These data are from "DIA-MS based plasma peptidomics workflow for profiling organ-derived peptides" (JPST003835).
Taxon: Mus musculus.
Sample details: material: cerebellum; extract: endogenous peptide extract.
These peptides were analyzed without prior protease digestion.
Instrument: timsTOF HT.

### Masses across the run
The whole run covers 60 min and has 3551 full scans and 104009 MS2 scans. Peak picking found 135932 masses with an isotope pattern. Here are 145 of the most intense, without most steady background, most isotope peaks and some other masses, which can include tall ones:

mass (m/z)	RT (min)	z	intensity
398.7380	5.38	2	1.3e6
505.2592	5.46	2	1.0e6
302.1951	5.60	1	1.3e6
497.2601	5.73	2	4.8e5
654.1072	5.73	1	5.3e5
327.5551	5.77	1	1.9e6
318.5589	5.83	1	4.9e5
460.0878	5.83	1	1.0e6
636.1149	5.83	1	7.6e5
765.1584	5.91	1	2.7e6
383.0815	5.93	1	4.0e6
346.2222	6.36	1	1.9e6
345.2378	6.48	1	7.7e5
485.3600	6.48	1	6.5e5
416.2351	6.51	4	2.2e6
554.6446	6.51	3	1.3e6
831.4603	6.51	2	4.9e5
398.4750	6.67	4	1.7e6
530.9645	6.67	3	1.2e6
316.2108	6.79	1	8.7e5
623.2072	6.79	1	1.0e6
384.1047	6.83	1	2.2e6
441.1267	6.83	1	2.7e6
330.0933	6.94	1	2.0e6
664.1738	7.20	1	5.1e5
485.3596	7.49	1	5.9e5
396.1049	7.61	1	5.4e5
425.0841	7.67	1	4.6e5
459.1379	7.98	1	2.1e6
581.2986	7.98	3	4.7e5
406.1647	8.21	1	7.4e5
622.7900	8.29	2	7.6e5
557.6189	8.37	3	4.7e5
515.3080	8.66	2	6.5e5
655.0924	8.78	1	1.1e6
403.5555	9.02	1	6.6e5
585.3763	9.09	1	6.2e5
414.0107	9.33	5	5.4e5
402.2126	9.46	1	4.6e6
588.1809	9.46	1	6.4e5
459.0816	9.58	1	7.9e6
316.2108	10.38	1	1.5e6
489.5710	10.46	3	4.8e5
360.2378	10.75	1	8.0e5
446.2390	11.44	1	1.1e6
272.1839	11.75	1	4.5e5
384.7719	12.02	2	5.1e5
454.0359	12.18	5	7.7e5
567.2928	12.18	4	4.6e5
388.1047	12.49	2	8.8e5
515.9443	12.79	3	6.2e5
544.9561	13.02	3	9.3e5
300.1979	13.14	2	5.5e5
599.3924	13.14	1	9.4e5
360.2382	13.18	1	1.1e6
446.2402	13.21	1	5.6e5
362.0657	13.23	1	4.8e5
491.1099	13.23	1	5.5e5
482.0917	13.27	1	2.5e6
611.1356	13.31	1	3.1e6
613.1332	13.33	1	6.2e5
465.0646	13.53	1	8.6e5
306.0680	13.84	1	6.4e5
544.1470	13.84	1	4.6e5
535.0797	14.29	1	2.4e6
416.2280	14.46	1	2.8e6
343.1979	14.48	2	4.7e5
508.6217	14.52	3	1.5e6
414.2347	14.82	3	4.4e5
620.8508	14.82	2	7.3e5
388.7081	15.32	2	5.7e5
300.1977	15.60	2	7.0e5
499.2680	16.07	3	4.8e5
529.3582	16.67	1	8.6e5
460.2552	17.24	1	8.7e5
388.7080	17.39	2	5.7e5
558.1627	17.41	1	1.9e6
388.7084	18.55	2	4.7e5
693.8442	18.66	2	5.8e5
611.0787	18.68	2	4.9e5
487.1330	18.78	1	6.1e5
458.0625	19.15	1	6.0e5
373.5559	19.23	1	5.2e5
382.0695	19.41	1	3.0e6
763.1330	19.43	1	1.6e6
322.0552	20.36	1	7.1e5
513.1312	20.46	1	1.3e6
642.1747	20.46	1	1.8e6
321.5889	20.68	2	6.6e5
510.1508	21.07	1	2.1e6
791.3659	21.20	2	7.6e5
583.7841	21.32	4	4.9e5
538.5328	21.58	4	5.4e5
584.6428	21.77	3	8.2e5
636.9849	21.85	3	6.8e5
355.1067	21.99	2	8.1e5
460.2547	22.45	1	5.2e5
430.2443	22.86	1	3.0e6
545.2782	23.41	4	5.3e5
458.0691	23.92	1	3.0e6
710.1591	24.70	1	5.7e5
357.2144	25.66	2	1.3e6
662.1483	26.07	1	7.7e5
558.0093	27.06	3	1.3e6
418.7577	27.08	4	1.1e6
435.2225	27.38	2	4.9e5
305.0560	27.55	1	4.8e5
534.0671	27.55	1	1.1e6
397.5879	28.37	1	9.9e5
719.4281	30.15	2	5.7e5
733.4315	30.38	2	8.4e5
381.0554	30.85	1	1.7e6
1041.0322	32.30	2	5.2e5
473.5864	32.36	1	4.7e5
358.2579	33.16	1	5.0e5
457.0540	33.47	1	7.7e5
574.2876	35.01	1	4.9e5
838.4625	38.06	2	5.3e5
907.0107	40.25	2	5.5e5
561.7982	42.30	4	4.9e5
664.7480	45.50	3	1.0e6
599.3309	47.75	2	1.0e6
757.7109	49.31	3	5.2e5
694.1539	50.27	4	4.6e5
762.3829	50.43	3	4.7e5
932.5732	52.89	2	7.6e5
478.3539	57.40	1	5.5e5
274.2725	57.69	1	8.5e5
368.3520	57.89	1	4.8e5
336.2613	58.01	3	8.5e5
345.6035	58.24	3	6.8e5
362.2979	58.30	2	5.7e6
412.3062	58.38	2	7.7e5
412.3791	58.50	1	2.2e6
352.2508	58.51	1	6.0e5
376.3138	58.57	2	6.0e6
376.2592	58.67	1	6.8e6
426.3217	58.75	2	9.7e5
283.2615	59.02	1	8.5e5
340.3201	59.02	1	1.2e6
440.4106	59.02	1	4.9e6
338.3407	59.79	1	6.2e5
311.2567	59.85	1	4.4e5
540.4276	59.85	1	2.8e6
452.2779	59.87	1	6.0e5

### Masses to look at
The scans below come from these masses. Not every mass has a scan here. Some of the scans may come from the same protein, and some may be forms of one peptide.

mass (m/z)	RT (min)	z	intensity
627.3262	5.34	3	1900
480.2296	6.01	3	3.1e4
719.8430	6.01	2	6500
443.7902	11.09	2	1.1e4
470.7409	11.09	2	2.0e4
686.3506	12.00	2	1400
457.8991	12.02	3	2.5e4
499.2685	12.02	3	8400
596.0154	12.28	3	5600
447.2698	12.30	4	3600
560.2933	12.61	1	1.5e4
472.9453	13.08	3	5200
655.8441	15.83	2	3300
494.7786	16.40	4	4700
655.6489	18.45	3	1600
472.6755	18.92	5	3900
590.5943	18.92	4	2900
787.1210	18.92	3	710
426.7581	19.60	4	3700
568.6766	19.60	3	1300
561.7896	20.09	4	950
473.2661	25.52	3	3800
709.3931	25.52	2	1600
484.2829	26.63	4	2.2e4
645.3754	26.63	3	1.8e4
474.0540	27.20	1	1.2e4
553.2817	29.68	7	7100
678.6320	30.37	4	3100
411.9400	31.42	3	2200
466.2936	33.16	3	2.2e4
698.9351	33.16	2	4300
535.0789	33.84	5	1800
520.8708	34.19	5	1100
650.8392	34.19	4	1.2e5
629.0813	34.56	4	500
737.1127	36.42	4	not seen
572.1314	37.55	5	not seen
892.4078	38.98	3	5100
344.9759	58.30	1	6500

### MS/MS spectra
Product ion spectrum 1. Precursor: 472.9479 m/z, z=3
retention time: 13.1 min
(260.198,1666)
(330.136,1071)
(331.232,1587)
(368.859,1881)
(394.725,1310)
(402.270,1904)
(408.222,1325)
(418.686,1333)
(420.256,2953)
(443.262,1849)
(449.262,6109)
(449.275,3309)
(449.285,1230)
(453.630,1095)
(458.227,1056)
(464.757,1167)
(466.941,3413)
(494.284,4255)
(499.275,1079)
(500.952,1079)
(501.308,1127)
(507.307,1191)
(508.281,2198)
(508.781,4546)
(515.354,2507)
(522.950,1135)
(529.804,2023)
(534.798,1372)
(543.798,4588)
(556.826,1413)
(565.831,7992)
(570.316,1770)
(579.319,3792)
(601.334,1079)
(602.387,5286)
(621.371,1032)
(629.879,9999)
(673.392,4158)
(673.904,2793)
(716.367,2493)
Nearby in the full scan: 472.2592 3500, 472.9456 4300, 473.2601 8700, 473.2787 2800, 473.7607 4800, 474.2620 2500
Proposed sequence: ASKERSGVSLAALK [near certain, 99%]
From: Histone H1.4 (H1-4, P43274) (or a close relative)
Marked peaks:
260.198  y2
331.232  y3
402.270  y4
515.354  y5
602.387  y6
501.308  y10^2
565.831  y11^2
629.879  y12^2
420.256  y12^3
673.392  y13^2
449.262  y13^3
716.367  b7
408.222  b8^2
508.281  b10^2
543.798  b11^2
579.319  b12^2
556.826  y11-H2O^2
621.371  y12-NH3^2
499.275  b10-H2O^2
534.798  b11-H2O^2
570.316  b12-H2O^2
466.941  parent-H2O^3

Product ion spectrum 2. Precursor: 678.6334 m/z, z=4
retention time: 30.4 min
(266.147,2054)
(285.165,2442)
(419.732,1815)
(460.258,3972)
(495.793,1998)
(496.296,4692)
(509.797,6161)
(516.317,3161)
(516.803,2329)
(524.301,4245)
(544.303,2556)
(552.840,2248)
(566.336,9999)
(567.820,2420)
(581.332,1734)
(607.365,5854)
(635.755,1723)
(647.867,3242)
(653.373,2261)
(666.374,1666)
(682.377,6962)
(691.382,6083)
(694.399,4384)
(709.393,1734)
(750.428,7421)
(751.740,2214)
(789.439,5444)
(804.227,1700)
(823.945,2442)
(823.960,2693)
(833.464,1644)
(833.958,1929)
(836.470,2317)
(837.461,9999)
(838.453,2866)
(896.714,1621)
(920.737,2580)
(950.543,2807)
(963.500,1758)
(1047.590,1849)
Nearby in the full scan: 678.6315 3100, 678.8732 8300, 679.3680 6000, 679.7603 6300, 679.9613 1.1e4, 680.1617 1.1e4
Proposed sequence: RQPPKSPQVLYSPVSPLSPHRLLD [near certain, 99%]
From: Protein bassoon (Bsn, O88737)
Marked peaks:
516.317  y4
653.373  y5
750.428  y6
837.461  y7
950.543  y8
1047.590  y9
524.301  y9^2
567.820  y10^2
709.393  y13^2
285.165  b2
607.365  b5
694.399  b6
460.258  b8^2
509.797  b9^2
566.336  b10^2
647.867  b11^2
691.382  b12^2
789.439  b14^2
838.453  y15-H2O^2
682.377  b12-H2O^2
823.960  b15-H2O^2
581.332  internal PVSPLS

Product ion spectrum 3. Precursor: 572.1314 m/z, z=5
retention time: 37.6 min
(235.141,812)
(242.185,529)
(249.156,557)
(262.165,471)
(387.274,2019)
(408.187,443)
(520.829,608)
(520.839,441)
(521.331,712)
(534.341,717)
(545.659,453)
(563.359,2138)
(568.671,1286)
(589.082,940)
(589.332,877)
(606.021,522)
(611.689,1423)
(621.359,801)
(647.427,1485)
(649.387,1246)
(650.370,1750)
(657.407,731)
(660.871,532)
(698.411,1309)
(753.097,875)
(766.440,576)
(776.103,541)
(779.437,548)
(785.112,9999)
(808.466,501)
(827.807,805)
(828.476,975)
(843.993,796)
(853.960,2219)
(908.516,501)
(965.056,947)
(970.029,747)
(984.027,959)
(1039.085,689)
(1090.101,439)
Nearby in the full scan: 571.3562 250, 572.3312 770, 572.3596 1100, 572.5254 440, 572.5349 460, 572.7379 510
Proposed sequence: VYLKPYFLEAYRPIRKGDIFLVR [very likely, 90%]
From: Transitional endoplasmic reticulum ATPase (Vcp, Q01853)
Marked peaks:
387.274  y3
534.341  y4
647.427  y5
657.407  y11^2
568.671  y14^3
611.689  y15^3
649.387  y16^3
698.411  y17^3
785.112  y19^3
827.807  y20^3
808.466  y13-NH3^2
843.993  y14-NH3^2
908.516  y15-NH3^2
965.056  y16-NH3^2
1039.085  b17-H2O^2
235.141  a2
242.185  internal LK

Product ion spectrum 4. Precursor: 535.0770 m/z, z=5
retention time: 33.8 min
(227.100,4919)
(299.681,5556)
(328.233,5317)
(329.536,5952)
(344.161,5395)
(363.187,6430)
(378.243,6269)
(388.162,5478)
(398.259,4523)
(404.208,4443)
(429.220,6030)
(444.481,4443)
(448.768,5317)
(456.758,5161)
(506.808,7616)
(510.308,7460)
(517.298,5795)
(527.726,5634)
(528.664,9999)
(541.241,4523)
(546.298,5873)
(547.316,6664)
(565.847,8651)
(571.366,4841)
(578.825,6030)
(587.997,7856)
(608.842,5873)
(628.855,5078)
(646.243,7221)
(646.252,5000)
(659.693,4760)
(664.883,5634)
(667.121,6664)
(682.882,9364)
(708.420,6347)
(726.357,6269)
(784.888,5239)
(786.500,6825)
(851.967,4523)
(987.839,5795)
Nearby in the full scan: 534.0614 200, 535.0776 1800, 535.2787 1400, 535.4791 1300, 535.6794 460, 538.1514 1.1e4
Proposed sequence: SHYEEGPGKNLPFSVENKWRLLA [toss-up, 60%]
From: Cytochrome c oxidase subunit 7C, mitochondrial (Cox7c, P17665), if the peptide is right
Marked peaks:
786.500  y6
388.162  b3
646.243  b5
541.241  b10-H2O^2

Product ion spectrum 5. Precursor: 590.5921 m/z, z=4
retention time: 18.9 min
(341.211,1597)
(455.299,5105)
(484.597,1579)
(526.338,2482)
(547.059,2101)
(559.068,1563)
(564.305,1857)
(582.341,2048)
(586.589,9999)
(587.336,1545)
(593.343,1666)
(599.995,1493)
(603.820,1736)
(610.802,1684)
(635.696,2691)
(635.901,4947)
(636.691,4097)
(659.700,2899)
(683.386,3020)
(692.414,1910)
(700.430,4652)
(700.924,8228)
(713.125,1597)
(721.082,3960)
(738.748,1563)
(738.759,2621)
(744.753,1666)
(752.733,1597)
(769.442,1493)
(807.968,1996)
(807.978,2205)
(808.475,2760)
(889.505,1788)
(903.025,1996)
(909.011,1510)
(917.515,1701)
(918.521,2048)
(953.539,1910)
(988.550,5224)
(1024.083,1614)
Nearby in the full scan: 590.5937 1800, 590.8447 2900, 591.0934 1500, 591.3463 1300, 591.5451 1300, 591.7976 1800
Proposed sequence: KALAAAGYDVEKNNSRIKLGLK [very likely, 90%]
From: Histone H1.4 (H1-4, P43274) (or a close relative)
Marked peaks:
635.901  y11^2
700.430  y12^2
917.515  y16^2
635.696  y17^3
988.550  y18^2
1024.083  y19^2
455.299  b5
526.338  b6
909.011  y16-NH3^2

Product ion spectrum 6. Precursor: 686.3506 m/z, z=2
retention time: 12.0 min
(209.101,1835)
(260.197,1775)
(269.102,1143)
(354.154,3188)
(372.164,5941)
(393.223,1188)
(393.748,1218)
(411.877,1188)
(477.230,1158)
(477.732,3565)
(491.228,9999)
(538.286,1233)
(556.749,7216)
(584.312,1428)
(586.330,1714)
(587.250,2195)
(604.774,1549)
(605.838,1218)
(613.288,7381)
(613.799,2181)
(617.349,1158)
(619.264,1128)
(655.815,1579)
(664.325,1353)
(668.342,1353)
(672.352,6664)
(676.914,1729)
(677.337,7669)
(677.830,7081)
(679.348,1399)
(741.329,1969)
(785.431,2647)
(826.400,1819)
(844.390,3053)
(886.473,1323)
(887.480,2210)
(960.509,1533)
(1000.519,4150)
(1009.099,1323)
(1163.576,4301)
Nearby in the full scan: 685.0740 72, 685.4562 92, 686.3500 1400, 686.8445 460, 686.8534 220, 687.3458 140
Proposed sequence: HAYNTISGHMLK [near certain, 99%]
From: Disks large-associated protein 4 (Dlgap4, B1AZP2)
Marked peaks:
260.197  y2
672.352  y6
785.431  y7
393.223  y7^2
886.473  y8
1000.519  y9
1163.576  y10
209.101  b2
372.164  b3
587.250  b5
844.390  b8
491.228  b9^2
556.749  b10^2
613.288  b11^2
354.154  b3-H2O
604.774  b11-NH3^2
677.337  parent-H2O^2
677.830  parent-NH3^2

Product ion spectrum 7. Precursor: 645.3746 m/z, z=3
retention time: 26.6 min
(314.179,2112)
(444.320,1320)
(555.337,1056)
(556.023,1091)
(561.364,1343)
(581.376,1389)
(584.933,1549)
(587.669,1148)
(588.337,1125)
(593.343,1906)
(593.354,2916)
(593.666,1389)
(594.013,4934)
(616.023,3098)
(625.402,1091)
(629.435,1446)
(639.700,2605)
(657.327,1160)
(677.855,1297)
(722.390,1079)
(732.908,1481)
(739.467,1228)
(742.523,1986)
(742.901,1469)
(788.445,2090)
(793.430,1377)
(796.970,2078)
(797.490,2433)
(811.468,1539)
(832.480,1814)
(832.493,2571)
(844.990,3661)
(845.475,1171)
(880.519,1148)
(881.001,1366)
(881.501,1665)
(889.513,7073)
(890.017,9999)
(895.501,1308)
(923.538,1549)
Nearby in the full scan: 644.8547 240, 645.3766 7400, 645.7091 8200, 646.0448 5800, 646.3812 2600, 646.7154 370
Proposed sequence: GVNADVEKHLELGKKLLA [near certain, 99%]
From: DnaJ homolog subfamily C member 3 (Dnajc3, Q91YW3)
Marked peaks:
444.320  y4
629.435  y6
742.523  y7
561.364  y10^2
625.402  y11^2
739.467  y13^2
796.970  y14^2
832.493  y15^2
889.513  y16^2
593.343  y16^3
880.519  y16-H2O^2
881.001  y16-NH3^2
639.700  parent-NH3^3
881.501  y16-NH3^2 isotope
890.017  y16^2 isotope

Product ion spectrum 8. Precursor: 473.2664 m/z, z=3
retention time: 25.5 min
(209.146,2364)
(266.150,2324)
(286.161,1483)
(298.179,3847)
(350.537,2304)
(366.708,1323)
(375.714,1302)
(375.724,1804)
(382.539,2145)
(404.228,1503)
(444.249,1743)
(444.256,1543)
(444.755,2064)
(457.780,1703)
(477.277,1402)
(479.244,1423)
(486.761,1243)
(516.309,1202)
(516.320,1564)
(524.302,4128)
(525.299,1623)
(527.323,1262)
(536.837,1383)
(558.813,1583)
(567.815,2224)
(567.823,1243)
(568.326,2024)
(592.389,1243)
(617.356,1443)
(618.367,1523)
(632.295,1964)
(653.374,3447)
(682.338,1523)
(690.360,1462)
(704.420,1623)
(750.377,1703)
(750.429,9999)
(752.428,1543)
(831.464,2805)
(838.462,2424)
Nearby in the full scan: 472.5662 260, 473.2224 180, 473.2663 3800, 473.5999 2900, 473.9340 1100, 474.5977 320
Compared with scan 2, this peptide measures about 1293.73 Da lighter. The peaks in common include that scan's y4, y5, y6, y9^2 and y10^2.
Proposed sequence: SPVSPLSPHRLLD [near certain, 99%]
From: Protein bassoon (Bsn, O88737)
Marked peaks:
516.309  y4
653.374  y5
750.429  y6
375.714  y6^2
524.302  y9^2
567.815  y10^2
617.356  y11^2
444.256  y12^3
366.708  y6-H2O^2
558.813  y10-H2O^2
266.150  b3-H2O

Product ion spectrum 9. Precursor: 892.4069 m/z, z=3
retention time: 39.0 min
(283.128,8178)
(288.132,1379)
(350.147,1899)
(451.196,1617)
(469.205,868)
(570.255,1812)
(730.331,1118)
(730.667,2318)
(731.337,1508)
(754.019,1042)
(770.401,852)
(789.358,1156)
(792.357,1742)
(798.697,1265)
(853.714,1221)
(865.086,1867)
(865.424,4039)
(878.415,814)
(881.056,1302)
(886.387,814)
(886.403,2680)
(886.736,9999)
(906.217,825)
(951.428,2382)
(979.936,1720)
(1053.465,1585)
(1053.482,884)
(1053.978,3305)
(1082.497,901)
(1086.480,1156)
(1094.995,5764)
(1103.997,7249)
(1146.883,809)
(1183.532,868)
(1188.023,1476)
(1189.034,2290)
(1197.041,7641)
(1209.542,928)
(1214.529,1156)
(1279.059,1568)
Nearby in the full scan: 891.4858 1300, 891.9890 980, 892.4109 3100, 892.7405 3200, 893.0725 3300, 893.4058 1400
Proposed sequence: EMYGLRTKEEMSNANFGFTWYT [toss-up, 60%]
From: NADH dehydrogenase [ubiquinone] 1 alpha subcomplex subunit 13 (Ndufa13, Q9ERS2), if the peptide is right
Marked peaks:
283.128  y2
469.205  y3
570.255  y4
951.428  b16^2
979.936  b17^2
1053.482  b18^2
1103.997  b19^2
1197.041  b20^2
451.196  y3-H2O
1094.995  b19-H2O^2
1188.023  b20-H2O^2
886.403  parent-H2O^3
886.736  parent-NH3^3
288.132  internal TW
350.147  internal WY

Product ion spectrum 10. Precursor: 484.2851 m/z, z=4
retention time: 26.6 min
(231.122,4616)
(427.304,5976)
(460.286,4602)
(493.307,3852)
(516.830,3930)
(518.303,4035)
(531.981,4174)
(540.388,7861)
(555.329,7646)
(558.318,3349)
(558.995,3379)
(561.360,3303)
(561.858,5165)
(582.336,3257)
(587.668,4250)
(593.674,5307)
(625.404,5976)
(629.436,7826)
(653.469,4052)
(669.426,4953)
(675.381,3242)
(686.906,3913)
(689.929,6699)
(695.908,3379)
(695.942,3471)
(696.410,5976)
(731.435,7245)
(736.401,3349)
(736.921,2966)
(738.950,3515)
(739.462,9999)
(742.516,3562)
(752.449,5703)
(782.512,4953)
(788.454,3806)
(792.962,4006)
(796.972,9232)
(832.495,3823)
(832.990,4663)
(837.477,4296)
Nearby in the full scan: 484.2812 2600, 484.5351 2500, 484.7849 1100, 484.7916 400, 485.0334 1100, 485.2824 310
The same neutral mass as scan 7, in a different charge state and at about the same time. The peaks in common include that scan's y6, y7, y10^2, y11^2, y13^2, y14^2 and y15^2.
Proposed sequence: GVNADVEKHLELGKKLLA [very likely, 90%]
From: DnaJ homolog subfamily C member 3 (Dnajc3, Q91YW3)
Marked peaks:
629.436  y6
742.516  y7
561.360  y10^2
625.404  y11^2
689.929  y12^2
460.286  y12^3
739.462  y13^2
493.307  y13^3
796.972  y14^2
832.495  y15^2
555.329  y15^3
788.454  y14-NH3^2
427.304  internal LGKK
832.990  y15^2 isotope

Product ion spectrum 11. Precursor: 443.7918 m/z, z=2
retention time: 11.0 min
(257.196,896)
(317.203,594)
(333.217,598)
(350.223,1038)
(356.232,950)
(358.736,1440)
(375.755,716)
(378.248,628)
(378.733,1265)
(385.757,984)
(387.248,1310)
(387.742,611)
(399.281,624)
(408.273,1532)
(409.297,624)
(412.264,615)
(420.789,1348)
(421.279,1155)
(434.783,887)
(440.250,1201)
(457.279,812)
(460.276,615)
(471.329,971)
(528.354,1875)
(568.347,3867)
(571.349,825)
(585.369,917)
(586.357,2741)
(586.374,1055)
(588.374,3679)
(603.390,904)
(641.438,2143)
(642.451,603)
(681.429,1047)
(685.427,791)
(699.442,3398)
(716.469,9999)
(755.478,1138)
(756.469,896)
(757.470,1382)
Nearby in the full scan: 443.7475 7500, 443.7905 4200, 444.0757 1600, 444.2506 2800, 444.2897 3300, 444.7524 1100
Proposed sequence: AVKKTLNI [near certain, 99%]
From: Pyruvate dehydrogenase E1 component subunit beta, mitochondrial (Pdhb, Q9D051)
Marked peaks:
460.276  y4
588.374  y5
716.469  y6
358.736  y6^2
408.273  y7^2
528.354  b5
641.438  b6
755.478  b7
378.248  b7^2
571.349  y5-NH3
699.442  y6-NH3
350.223  y6-NH3^2
409.297  b4-H2O
434.783  parent-H2O^2
257.196  internal KK
457.279  internal KTLN
471.329  internal KKTL

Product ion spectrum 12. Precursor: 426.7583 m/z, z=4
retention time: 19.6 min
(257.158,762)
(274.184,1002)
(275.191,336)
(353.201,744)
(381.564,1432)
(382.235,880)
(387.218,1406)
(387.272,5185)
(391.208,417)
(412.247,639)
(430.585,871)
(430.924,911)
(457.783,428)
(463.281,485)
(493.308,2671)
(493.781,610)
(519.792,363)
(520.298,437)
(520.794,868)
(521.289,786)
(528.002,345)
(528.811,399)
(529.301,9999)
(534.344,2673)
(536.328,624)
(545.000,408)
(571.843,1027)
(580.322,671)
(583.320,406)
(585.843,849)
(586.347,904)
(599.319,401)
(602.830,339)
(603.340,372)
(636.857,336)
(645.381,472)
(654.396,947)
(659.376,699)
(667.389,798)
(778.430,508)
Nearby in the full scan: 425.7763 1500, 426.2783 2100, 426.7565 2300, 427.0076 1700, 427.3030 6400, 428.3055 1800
Proposed sequence: AYRPIRKGDIFLVR [very likely, 90%]
From: Transitional endoplasmic reticulum ATPase (Vcp, Q01853)
Marked peaks:
274.184  y2
387.272  y3
534.344  y4
545.000  y13^3
391.208  b3
529.301  b9^2
353.201  b9^3
585.843  b10^2
659.376  b11^2
257.158  y2-NH3
463.281  b8-NH3^2
520.298  b9-H2O^2
520.794  b9-NH3^2
667.389  internal PIRKGD
586.347  b10^2 isotope

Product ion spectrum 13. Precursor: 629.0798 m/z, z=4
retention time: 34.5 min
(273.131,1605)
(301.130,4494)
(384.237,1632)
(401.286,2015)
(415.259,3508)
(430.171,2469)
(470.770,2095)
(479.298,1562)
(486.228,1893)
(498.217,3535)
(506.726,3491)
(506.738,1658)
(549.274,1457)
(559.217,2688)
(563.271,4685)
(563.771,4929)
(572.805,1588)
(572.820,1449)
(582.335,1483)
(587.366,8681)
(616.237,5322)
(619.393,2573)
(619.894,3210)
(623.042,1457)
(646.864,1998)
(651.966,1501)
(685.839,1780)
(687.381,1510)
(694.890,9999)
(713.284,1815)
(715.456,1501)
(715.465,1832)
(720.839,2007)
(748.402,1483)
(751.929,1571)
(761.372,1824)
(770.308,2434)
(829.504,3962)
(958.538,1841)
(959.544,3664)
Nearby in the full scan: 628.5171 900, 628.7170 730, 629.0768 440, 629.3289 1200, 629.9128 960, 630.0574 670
Proposed sequence: HYEEGPGKNLPFSVENKWRLL [near certain, 99%]
From: Cytochrome c oxidase subunit 7C, mitochondrial (Cox7c, P17665)
Marked peaks:
401.286  y3
587.366  y4
715.465  y5
829.504  y6
415.259  y6^2
958.538  y7
572.820  y9^2
694.890  y11^2
301.130  b2
430.171  b3
559.217  b4
616.237  b5
713.284  b6
770.308  b7
506.726  b9^2
563.271  b10^2
486.228  b13^3
470.770  y7-H2O^2
498.217  b9-NH3^2
273.131  a2
563.771  b10^2 isotope

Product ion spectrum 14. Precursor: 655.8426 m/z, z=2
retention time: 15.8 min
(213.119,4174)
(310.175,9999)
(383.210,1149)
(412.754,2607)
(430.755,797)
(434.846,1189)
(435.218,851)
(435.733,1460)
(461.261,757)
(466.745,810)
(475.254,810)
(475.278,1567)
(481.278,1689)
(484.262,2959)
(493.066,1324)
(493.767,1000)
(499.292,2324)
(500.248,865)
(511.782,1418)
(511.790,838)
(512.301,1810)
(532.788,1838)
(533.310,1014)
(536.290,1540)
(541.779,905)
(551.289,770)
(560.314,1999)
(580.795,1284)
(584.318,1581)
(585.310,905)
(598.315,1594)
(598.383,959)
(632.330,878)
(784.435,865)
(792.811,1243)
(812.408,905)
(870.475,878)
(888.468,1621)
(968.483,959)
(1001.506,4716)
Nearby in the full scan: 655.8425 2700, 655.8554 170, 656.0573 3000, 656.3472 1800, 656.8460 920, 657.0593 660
Proposed sequence: (ac)-AASKVKQDMPPP [very likely, 90%]
From: NADH dehydrogenase [ubiquinone] 1 alpha subcomplex subunit 13 (Ndufa13, Q9ERS2)
Marked peaks:
213.119  y2
310.175  y3
812.408  y7
499.292  b5
870.475  b8
435.733  b8^2
1001.506  b9
598.315  b11^2
481.278  b5-H2O

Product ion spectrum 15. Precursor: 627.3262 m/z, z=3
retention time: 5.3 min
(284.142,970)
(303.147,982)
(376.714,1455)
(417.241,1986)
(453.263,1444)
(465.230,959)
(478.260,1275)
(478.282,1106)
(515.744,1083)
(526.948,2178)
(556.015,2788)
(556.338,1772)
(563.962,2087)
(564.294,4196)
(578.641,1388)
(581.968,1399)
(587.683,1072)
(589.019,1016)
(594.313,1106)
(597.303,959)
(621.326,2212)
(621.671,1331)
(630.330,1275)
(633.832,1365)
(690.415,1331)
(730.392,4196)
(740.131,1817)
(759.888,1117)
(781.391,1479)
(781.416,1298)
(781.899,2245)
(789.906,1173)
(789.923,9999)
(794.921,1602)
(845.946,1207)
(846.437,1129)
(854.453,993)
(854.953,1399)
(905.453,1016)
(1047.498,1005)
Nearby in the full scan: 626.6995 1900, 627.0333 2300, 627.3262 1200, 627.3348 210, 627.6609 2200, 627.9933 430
Proposed sequence: ATEPSKTSSSAQEKKTVT [toss-up, 60%]
From: Protein bassoon (Bsn, O88737), if the peptide is right
Marked peaks:
417.241  y7^2
633.832  y12^2
789.923  y15^2
526.948  y15^3
1047.498  b11
781.416  y15-NH3^2
515.744  b11-NH3^2
621.326  parent-H2O^3

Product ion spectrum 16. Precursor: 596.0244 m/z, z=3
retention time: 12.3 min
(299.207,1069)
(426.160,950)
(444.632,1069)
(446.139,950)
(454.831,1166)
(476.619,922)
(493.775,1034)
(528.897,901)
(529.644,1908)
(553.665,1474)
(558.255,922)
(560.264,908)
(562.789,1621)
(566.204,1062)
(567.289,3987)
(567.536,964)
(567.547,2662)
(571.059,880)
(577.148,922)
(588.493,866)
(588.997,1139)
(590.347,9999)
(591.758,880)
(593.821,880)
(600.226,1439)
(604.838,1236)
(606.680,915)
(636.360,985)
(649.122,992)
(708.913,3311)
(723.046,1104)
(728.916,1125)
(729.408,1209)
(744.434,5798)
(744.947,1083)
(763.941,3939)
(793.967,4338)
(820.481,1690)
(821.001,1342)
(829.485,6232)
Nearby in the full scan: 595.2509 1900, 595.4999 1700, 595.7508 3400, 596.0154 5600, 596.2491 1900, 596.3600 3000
Proposed sequence: KAVAASKERSGVSLAALK [very likely, 90%]
From: Histone H1.4 (H1-4, P43274) (or a close relative)
Marked peaks:
708.913  y14^2
744.434  y15^2
793.967  y16^2
529.644  y16^3
829.485  y17^2
299.207  b3
636.360  b13^2
763.941  b16^2
820.481  b17^2
590.347  parent-NH3^3

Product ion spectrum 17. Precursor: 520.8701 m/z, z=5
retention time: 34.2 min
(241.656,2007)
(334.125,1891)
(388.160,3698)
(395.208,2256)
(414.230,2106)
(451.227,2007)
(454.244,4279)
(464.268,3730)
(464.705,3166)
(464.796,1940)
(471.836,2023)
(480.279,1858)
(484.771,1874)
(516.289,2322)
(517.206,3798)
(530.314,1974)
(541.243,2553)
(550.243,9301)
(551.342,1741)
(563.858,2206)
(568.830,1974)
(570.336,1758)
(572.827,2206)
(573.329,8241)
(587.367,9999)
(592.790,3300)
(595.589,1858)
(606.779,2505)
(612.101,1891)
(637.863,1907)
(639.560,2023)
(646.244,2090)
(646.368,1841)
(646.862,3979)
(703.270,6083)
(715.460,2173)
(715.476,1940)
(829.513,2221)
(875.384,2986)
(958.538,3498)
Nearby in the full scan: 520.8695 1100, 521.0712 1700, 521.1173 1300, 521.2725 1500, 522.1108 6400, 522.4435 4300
Relative to scan 13, the neutral mass is about 87.02 Da heavier. The peaks in common include that scan's y4, y5, y6, y7 and y9^2. Shifted by that mass, divided by the ion's charge: scan 13's b2 to 388.160 (b3 here), b3 to 517.206 (b4 here), b4 to 646.244 (b5 here), b5 to 703.270 (b6 here), b9^2 to 550.243 (b10^2 here).
Proposed sequence: SHYEEGPGKNLPFSVENKWRLL [near certain, 99%]
From: Cytochrome c oxidase subunit 7C, mitochondrial (Cox7c, P17665)
Marked peaks:
587.367  y4
715.460  y5
829.513  y6
958.538  y7
572.827  y9^2
646.368  y10^2
388.160  b3
517.206  b4
646.244  b5
703.270  b6
550.243  b10^2
606.779  b11^2
570.336  y4-NH3
541.243  b10-H2O^2

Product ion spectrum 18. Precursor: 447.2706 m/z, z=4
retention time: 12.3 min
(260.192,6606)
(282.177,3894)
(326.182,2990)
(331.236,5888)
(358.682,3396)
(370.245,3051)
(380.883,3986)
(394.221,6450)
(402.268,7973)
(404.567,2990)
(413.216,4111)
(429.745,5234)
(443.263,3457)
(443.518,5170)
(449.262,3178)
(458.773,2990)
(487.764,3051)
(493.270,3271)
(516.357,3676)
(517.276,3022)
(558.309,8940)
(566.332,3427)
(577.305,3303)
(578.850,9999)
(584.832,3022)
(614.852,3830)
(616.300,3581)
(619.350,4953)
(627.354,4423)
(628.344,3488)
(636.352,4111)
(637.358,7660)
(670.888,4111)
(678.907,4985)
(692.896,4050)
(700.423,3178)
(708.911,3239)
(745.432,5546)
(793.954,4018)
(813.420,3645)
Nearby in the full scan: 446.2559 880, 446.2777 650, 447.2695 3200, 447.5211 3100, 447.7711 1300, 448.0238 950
The same neutral mass as scan 16, in a different charge state and at about the same time. Recurring here: that scan's b13^2, y14^2 and y16^2.
Proposed sequence: KAVAASKERSGVSLAALK [very likely, 90%]
From: Histone H1.4 (H1-4, P43274) (or a close relative)
Marked peaks:
260.192  y2
331.236  y3
402.268  y4
449.262  y13^3
708.911  y14^2
793.954  y16^2
370.245  b4
636.352  b13^2
692.896  b14^2
282.177  b3-NH3
627.354  b13-H2O^2

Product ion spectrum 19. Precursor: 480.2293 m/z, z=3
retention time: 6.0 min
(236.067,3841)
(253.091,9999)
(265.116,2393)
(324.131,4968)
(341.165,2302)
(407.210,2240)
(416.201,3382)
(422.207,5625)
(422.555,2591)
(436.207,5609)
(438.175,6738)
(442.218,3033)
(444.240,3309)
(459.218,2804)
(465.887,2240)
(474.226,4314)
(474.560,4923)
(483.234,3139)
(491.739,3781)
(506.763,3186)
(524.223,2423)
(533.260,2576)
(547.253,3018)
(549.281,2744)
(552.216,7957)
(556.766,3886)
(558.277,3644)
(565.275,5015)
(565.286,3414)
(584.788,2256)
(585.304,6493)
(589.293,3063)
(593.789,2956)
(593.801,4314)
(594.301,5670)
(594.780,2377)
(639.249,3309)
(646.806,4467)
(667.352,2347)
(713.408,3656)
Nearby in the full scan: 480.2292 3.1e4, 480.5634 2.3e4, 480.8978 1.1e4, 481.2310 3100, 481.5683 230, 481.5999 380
Proposed sequence: DHANNSSKKFYQ [near certain, 99%]
From: Trifunctional enzyme subunit alpha, mitochondrial (Hadha, Q8BMS1)
Marked peaks:
585.304  y4
444.240  y7^2
558.277  y9^2
593.801  y10^2
253.091  b2
324.131  b3
438.175  b4
552.216  b5
639.249  b6
491.739  b9^2
565.275  b10^2
646.806  b11^2
584.788  y10-H2O^2
556.766  b10-NH3^2
524.223  a5
474.226  parent-H2O^3
474.560  parent-H2O^3 isotope
594.301  y10^2 isotope

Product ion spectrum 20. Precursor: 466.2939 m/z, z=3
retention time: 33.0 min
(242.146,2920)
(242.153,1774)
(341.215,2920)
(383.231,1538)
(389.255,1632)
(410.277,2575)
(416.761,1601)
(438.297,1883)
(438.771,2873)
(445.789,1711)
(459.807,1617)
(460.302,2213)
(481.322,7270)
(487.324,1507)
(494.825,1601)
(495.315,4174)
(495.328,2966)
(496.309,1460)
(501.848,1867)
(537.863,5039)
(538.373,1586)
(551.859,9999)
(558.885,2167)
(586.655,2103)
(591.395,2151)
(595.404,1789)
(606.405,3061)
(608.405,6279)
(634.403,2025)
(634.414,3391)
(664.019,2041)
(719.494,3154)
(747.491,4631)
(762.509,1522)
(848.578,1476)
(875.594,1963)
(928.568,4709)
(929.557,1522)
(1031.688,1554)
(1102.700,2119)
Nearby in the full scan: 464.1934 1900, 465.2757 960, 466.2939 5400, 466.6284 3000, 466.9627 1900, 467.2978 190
Proposed sequence: AIGVKPPRGILLY [near certain, 99%]
From: Transitional endoplasmic reticulum ATPase (Vcp, Q01853)
Marked peaks:
928.568  y8
242.153  b3
341.215  b4
438.771  b9^2
495.315  b10^2
1102.700  b11
551.859  b11^2
608.405  b12^2
634.403  internal PPRGIL

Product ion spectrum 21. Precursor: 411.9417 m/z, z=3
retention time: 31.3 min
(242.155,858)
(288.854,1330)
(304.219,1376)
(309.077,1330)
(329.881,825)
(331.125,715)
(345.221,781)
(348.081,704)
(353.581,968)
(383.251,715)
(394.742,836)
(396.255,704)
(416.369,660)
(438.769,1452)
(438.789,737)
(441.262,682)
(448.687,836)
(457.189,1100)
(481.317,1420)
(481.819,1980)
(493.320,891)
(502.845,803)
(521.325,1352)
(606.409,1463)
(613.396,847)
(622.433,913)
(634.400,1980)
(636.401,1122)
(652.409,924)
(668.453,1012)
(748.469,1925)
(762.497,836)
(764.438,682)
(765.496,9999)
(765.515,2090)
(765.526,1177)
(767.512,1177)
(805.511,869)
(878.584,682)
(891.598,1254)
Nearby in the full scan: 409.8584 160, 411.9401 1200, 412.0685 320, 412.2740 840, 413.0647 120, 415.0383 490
Compared with scan 20, the neutral mass is about 163.06 Da lighter. Recurring here: that scan's b3 and b9^2. Moved by the same mass: scan 20's y8 to 765.496 (y7 here).
Proposed sequence: AIGVKPPRGILL [very likely, 90%]
From: Transitional endoplasmic reticulum ATPase (Vcp, Q01853)
Marked peaks:
668.453  y6
765.496  y7
383.251  y7^2
242.155  b3
438.769  b9^2
748.469  y7-NH3
438.789  y8-NH3^2
634.400  internal PPRGIL

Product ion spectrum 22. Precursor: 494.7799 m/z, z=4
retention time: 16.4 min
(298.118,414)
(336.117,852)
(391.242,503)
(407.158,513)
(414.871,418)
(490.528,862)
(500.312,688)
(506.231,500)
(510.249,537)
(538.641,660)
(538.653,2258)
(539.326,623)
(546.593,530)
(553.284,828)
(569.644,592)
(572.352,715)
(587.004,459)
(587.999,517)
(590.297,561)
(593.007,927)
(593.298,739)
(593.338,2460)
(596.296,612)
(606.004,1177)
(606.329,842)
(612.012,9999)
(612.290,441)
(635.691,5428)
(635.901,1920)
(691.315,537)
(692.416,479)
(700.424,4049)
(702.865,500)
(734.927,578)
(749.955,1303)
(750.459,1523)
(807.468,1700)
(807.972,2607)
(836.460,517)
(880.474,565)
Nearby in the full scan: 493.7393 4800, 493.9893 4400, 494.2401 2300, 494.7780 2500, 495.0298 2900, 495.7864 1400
Relative to scan 5, this peptide measures about 383.25 Da lighter. The peaks in common include that scan's y11^2, y12^2 and y17^3.
Proposed sequence: AAGYDVEKNNSRIKLGLK [very likely, 90%]
From: Histone H1.4 (H1-4, P43274) (or a close relative)
Marked peaks:
635.901  y11^2
700.424  y12^2
749.955  y13^2
500.312  y13^3
807.468  y14^2
538.653  y14^3
593.007  y15^3
612.012  y16^3
635.691  y17^3
880.474  y15-NH3^2
490.528  parent-NH3^4
336.117  internal GYD
407.158  internal AGYD
750.459  y13^2 isotope
807.972  y14^2 isotope

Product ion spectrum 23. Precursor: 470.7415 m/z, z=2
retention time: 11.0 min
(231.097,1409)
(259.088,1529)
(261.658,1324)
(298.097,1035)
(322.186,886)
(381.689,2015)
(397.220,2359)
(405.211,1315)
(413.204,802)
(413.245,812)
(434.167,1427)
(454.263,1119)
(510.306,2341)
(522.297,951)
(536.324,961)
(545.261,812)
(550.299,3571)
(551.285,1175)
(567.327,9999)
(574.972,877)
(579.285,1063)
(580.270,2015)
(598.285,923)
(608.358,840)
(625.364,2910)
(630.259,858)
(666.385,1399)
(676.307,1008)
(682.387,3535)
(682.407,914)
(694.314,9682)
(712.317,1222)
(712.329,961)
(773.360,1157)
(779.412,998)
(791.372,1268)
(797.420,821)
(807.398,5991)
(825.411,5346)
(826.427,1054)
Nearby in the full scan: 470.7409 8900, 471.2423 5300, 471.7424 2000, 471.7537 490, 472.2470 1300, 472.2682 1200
Proposed sequence: EEGPGKNLP [very likely, 90%]
From: Cytochrome c oxidase subunit 7C, mitochondrial (Cox7c, P17665)
Marked peaks:
625.364  y6
682.387  y7
259.088  b2
598.285  b6
712.329  b7
825.411  b8
413.204  b8^2
454.263  y4-NH3
397.220  y8-H2O^2
580.270  b6-H2O
694.314  b7-H2O
807.398  b8-H2O
231.097  a2
510.306  internal PGKNL

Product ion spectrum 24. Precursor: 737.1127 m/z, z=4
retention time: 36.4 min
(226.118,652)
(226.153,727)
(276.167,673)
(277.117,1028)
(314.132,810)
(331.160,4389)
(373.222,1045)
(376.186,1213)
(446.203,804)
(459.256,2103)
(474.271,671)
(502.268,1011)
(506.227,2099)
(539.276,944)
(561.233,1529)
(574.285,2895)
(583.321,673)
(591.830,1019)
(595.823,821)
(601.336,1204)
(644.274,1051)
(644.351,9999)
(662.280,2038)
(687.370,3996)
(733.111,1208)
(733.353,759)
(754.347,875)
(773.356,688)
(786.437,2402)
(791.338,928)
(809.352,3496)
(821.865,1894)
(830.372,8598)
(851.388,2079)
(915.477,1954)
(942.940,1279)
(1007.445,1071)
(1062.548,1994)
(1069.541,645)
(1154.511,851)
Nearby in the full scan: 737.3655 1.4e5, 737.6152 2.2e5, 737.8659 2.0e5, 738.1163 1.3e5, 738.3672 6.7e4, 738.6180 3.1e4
Proposed sequence: no confident match

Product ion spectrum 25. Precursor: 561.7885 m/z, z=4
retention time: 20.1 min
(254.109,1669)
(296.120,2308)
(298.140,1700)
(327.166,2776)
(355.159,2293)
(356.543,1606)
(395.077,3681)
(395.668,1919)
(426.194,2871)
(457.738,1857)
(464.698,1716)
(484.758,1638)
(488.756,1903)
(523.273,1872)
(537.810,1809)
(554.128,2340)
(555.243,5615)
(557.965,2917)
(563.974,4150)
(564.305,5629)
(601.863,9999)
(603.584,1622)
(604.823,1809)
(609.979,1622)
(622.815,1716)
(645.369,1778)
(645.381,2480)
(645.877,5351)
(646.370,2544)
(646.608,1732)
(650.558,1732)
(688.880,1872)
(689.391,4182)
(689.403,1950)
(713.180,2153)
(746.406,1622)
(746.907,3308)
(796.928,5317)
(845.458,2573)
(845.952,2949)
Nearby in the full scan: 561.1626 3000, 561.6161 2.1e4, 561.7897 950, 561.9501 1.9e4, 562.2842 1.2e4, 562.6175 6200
Proposed sequence: EAGPAEPTDSSGALQGGLRRFK [very likely, 90%]
From: Protein bassoon (Bsn, O88737)
Marked peaks:
601.863  y11^2
645.381  y12^2
688.880  y13^2
746.406  y14^2
796.928  y15^2
845.458  y16^2
563.974  y16^3
355.159  b4
426.194  b5
555.243  b6
327.166  a4
298.140  internal PAE
564.305  y16^3 isotope
845.952  y16^2 isotope

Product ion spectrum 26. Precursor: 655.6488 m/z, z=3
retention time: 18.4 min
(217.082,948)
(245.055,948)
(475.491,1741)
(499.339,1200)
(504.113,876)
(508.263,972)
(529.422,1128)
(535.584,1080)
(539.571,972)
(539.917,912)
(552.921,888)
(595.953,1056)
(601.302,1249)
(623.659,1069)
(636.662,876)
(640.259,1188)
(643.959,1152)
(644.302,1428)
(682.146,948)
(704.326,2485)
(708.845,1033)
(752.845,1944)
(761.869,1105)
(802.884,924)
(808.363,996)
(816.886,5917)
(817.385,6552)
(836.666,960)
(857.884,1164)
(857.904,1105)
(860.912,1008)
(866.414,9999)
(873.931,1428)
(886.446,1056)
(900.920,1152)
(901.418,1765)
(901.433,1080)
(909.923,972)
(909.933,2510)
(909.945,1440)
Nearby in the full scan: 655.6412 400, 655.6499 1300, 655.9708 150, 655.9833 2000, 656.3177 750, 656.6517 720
Proposed sequence: SMGVRLPDNADHNPQVSQ [very likely, 90%]
From: Protein ecdysoneless homolog (Ecd, Q9CS74)
Marked peaks:
873.931  y16^2
704.326  b13^2
752.845  b14^2
816.886  b15^2
866.414  b16^2
909.933  b17^2
217.082  y2-NH3
808.363  b15-NH3^2
857.904  b16-NH3^2
900.920  b17-H2O^2
901.418  b17-NH3^2
817.385  b15^2 isotope

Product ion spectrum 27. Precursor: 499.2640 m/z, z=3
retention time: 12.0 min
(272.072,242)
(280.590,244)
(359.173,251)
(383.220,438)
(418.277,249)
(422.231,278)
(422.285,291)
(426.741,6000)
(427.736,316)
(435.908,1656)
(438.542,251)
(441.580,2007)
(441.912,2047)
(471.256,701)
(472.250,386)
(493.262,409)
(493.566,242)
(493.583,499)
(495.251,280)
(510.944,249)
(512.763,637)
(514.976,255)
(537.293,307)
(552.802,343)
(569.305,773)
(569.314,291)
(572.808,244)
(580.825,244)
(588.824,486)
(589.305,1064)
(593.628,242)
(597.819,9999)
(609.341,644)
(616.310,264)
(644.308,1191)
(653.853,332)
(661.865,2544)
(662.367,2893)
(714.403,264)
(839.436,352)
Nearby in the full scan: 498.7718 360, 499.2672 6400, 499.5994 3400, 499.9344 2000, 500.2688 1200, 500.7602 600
Proposed sequence: (ac)-MKGLGDSRPRHLS [near certain, 99%]
From: Disks large-associated protein 4 (Dlgap4, B1AZP2)
Marked peaks:
609.341  y5
383.220  y6^2
426.741  y7^2
512.763  y9^2
569.314  y10^2
597.819  y11^2
661.865  y12^2
441.580  y12^3
359.173  b3
472.250  b4
644.308  b6
589.305  y11-NH3^2
616.310  a6
493.262  parent-H2O^3
493.583  parent-NH3^3
441.912  y12^3 isotope
662.367  y12^2 isotope

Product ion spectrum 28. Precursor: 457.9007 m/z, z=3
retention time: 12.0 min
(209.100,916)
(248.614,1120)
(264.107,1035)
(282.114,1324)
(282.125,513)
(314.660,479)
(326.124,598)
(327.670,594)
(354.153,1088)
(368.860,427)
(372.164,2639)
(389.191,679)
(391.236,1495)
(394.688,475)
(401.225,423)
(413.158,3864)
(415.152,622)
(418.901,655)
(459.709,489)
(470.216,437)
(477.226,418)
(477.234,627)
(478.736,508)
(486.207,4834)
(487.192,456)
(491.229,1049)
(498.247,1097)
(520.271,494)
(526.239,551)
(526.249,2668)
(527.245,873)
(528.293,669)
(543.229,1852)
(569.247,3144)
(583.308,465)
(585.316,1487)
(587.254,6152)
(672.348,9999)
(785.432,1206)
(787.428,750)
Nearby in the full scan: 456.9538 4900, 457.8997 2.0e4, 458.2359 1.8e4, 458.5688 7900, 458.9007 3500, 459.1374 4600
The same neutral mass as scan 6, at another charge and at about the same time. The peaks in common include scan 6's b2, b3, b5, b9^2, y6 and y7.
Proposed sequence: HAYNTISGHMLK [near certain, 99%]
From: Disks large-associated protein 4 (Dlgap4, B1AZP2)
Marked peaks:
391.236  y3
528.293  y4
585.316  y5
672.348  y6
785.432  y7
209.100  b2
372.164  b3
486.207  b4
587.254  b5
491.229  b9^2
327.670  y6-H2O^2
354.153  b3-H2O
569.247  b5-H2O
326.124  internal GHM
413.158  internal SGHM

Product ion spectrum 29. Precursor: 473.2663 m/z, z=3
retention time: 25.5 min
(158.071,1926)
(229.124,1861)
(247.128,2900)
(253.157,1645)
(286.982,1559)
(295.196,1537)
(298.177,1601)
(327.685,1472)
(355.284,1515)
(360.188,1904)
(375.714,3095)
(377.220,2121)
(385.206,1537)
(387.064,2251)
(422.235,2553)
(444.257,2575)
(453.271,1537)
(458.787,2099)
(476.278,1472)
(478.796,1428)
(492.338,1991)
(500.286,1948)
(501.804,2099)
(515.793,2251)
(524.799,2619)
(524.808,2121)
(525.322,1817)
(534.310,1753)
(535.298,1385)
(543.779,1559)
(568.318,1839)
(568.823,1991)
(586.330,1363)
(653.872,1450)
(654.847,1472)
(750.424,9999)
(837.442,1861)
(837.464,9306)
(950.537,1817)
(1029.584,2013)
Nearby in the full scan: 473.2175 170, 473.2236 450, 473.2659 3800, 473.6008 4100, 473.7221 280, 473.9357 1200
Proposed sequence: SPVSPLSPHRLLD [very likely, 90%]
From: Protein bassoon (Bsn, O88737)
Marked peaks:
247.128  y2
750.424  y6
375.714  y6^2
950.537  y8
586.330  b11^2
1029.584  y9-H2O
298.177  internal SPL
385.206  internal SPLS

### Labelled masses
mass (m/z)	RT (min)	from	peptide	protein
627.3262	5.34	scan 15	ATEPSKTSSSAQEKKTVT (uncertain)	Bsn, if the peptide is right
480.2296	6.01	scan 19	DHANNSSKKFYQ	Hadha
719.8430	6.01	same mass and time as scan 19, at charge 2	DHANNSSKKFYQ	Hadha
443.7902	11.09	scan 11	AVKKTLNI	Pdhb
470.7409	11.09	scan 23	EEGPGKNLP	Cox7c
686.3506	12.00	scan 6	HAYNTISGHMLK	Dlgap4
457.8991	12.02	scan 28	HAYNTISGHMLK	Dlgap4
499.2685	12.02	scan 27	(ac)-MKGLGDSRPRHLS	Dlgap4
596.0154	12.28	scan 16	KAVAASKERSGVSLAALK	H1-4 (or a close relative)
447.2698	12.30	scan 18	KAVAASKERSGVSLAALK	H1-4 (or a close relative)
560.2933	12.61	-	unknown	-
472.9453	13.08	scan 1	ASKERSGVSLAALK	H1-4 (or a close relative)
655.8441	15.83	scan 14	(ac)-AASKVKQDMPPP	Ndufa13
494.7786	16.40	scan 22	AAGYDVEKNNSRIKLGLK	H1-4 (or a close relative)
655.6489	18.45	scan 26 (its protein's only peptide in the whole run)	SMGVRLPDNADHNPQVSQ	Ecd (rests on one peptide)
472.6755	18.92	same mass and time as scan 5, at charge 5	KALAAAGYDVEKNNSRIKLGLK	H1-4 (or a close relative)
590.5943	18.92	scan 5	KALAAAGYDVEKNNSRIKLGLK	H1-4 (or a close relative)
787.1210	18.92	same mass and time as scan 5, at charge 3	KALAAAGYDVEKNNSRIKLGLK	H1-4 (or a close relative)
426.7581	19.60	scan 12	AYRPIRKGDIFLVR	Vcp
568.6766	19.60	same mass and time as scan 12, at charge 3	AYRPIRKGDIFLVR	Vcp
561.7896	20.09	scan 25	EAGPAEPTDSSGALQGGLRRFK	Bsn
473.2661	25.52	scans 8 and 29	SPVSPLSPHRLLD	Bsn
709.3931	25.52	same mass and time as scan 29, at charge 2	SPVSPLSPHRLLD	Bsn
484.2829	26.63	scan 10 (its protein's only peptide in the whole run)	GVNADVEKHLELGKKLLA	Dnajc3 (rests on one peptide)
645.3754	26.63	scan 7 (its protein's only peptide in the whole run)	GVNADVEKHLELGKKLLA	Dnajc3 (rests on one peptide)
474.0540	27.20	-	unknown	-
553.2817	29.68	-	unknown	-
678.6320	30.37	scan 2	RQPPKSPQVLYSPVSPLSPHRLLD	Bsn
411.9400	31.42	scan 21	AIGVKPPRGILL	Vcp
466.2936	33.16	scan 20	AIGVKPPRGILLY	Vcp
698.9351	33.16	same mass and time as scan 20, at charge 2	AIGVKPPRGILLY	Vcp
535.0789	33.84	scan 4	SHYEEGPGKNLPFSVENKWRLLA (uncertain)	Cox7c, if the peptide is right
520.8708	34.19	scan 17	SHYEEGPGKNLPFSVENKWRLL	Cox7c
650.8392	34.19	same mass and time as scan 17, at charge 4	SHYEEGPGKNLPFSVENKWRLL	Cox7c
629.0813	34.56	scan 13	HYEEGPGKNLPFSVENKWRLL	Cox7c
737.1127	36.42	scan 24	unknown	-
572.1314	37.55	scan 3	VYLKPYFLEAYRPIRKGDIFLVR	Vcp
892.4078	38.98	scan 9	EMYGLRTKEEMSNANFGFTWYT (uncertain)	Ndufa13, if the peptide is right
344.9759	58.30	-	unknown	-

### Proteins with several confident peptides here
- Scans 1, 5, 16, 18 and 22: 4 peptides of Histone H1.4 (H1-4, P43274). These scans cover residues 46-85 of its 219 residues. Each could also come from a close relative.
- Scans 2, 8, 25 and 29: 3 peptides of Protein bassoon (Bsn, O88737). These scans cover residues 921-942 and 2794-2817 of its 3942 residues. Scan 15 may belong here too.
- Scans 3, 12, 20 and 21: 4 peptides of Transitional endoplasmic reticulum ATPase (Vcp, Q01853). These scans cover residues 133-155 and 232-244 of its 806 residues.
- Scans 6, 27 and 28: 2 peptides of Disks large-associated protein 4 (Dlgap4, B1AZP2). These scans cover residues 1-13 and 243-254 of its 992 residues.
- Scans 13, 17 and 23: 3 peptides of Cytochrome c oxidase subunit 7C, mitochondrial (Cox7c, P17665). These scans cover residues 17-38 of its 63 residues. Scan 4 may belong here too.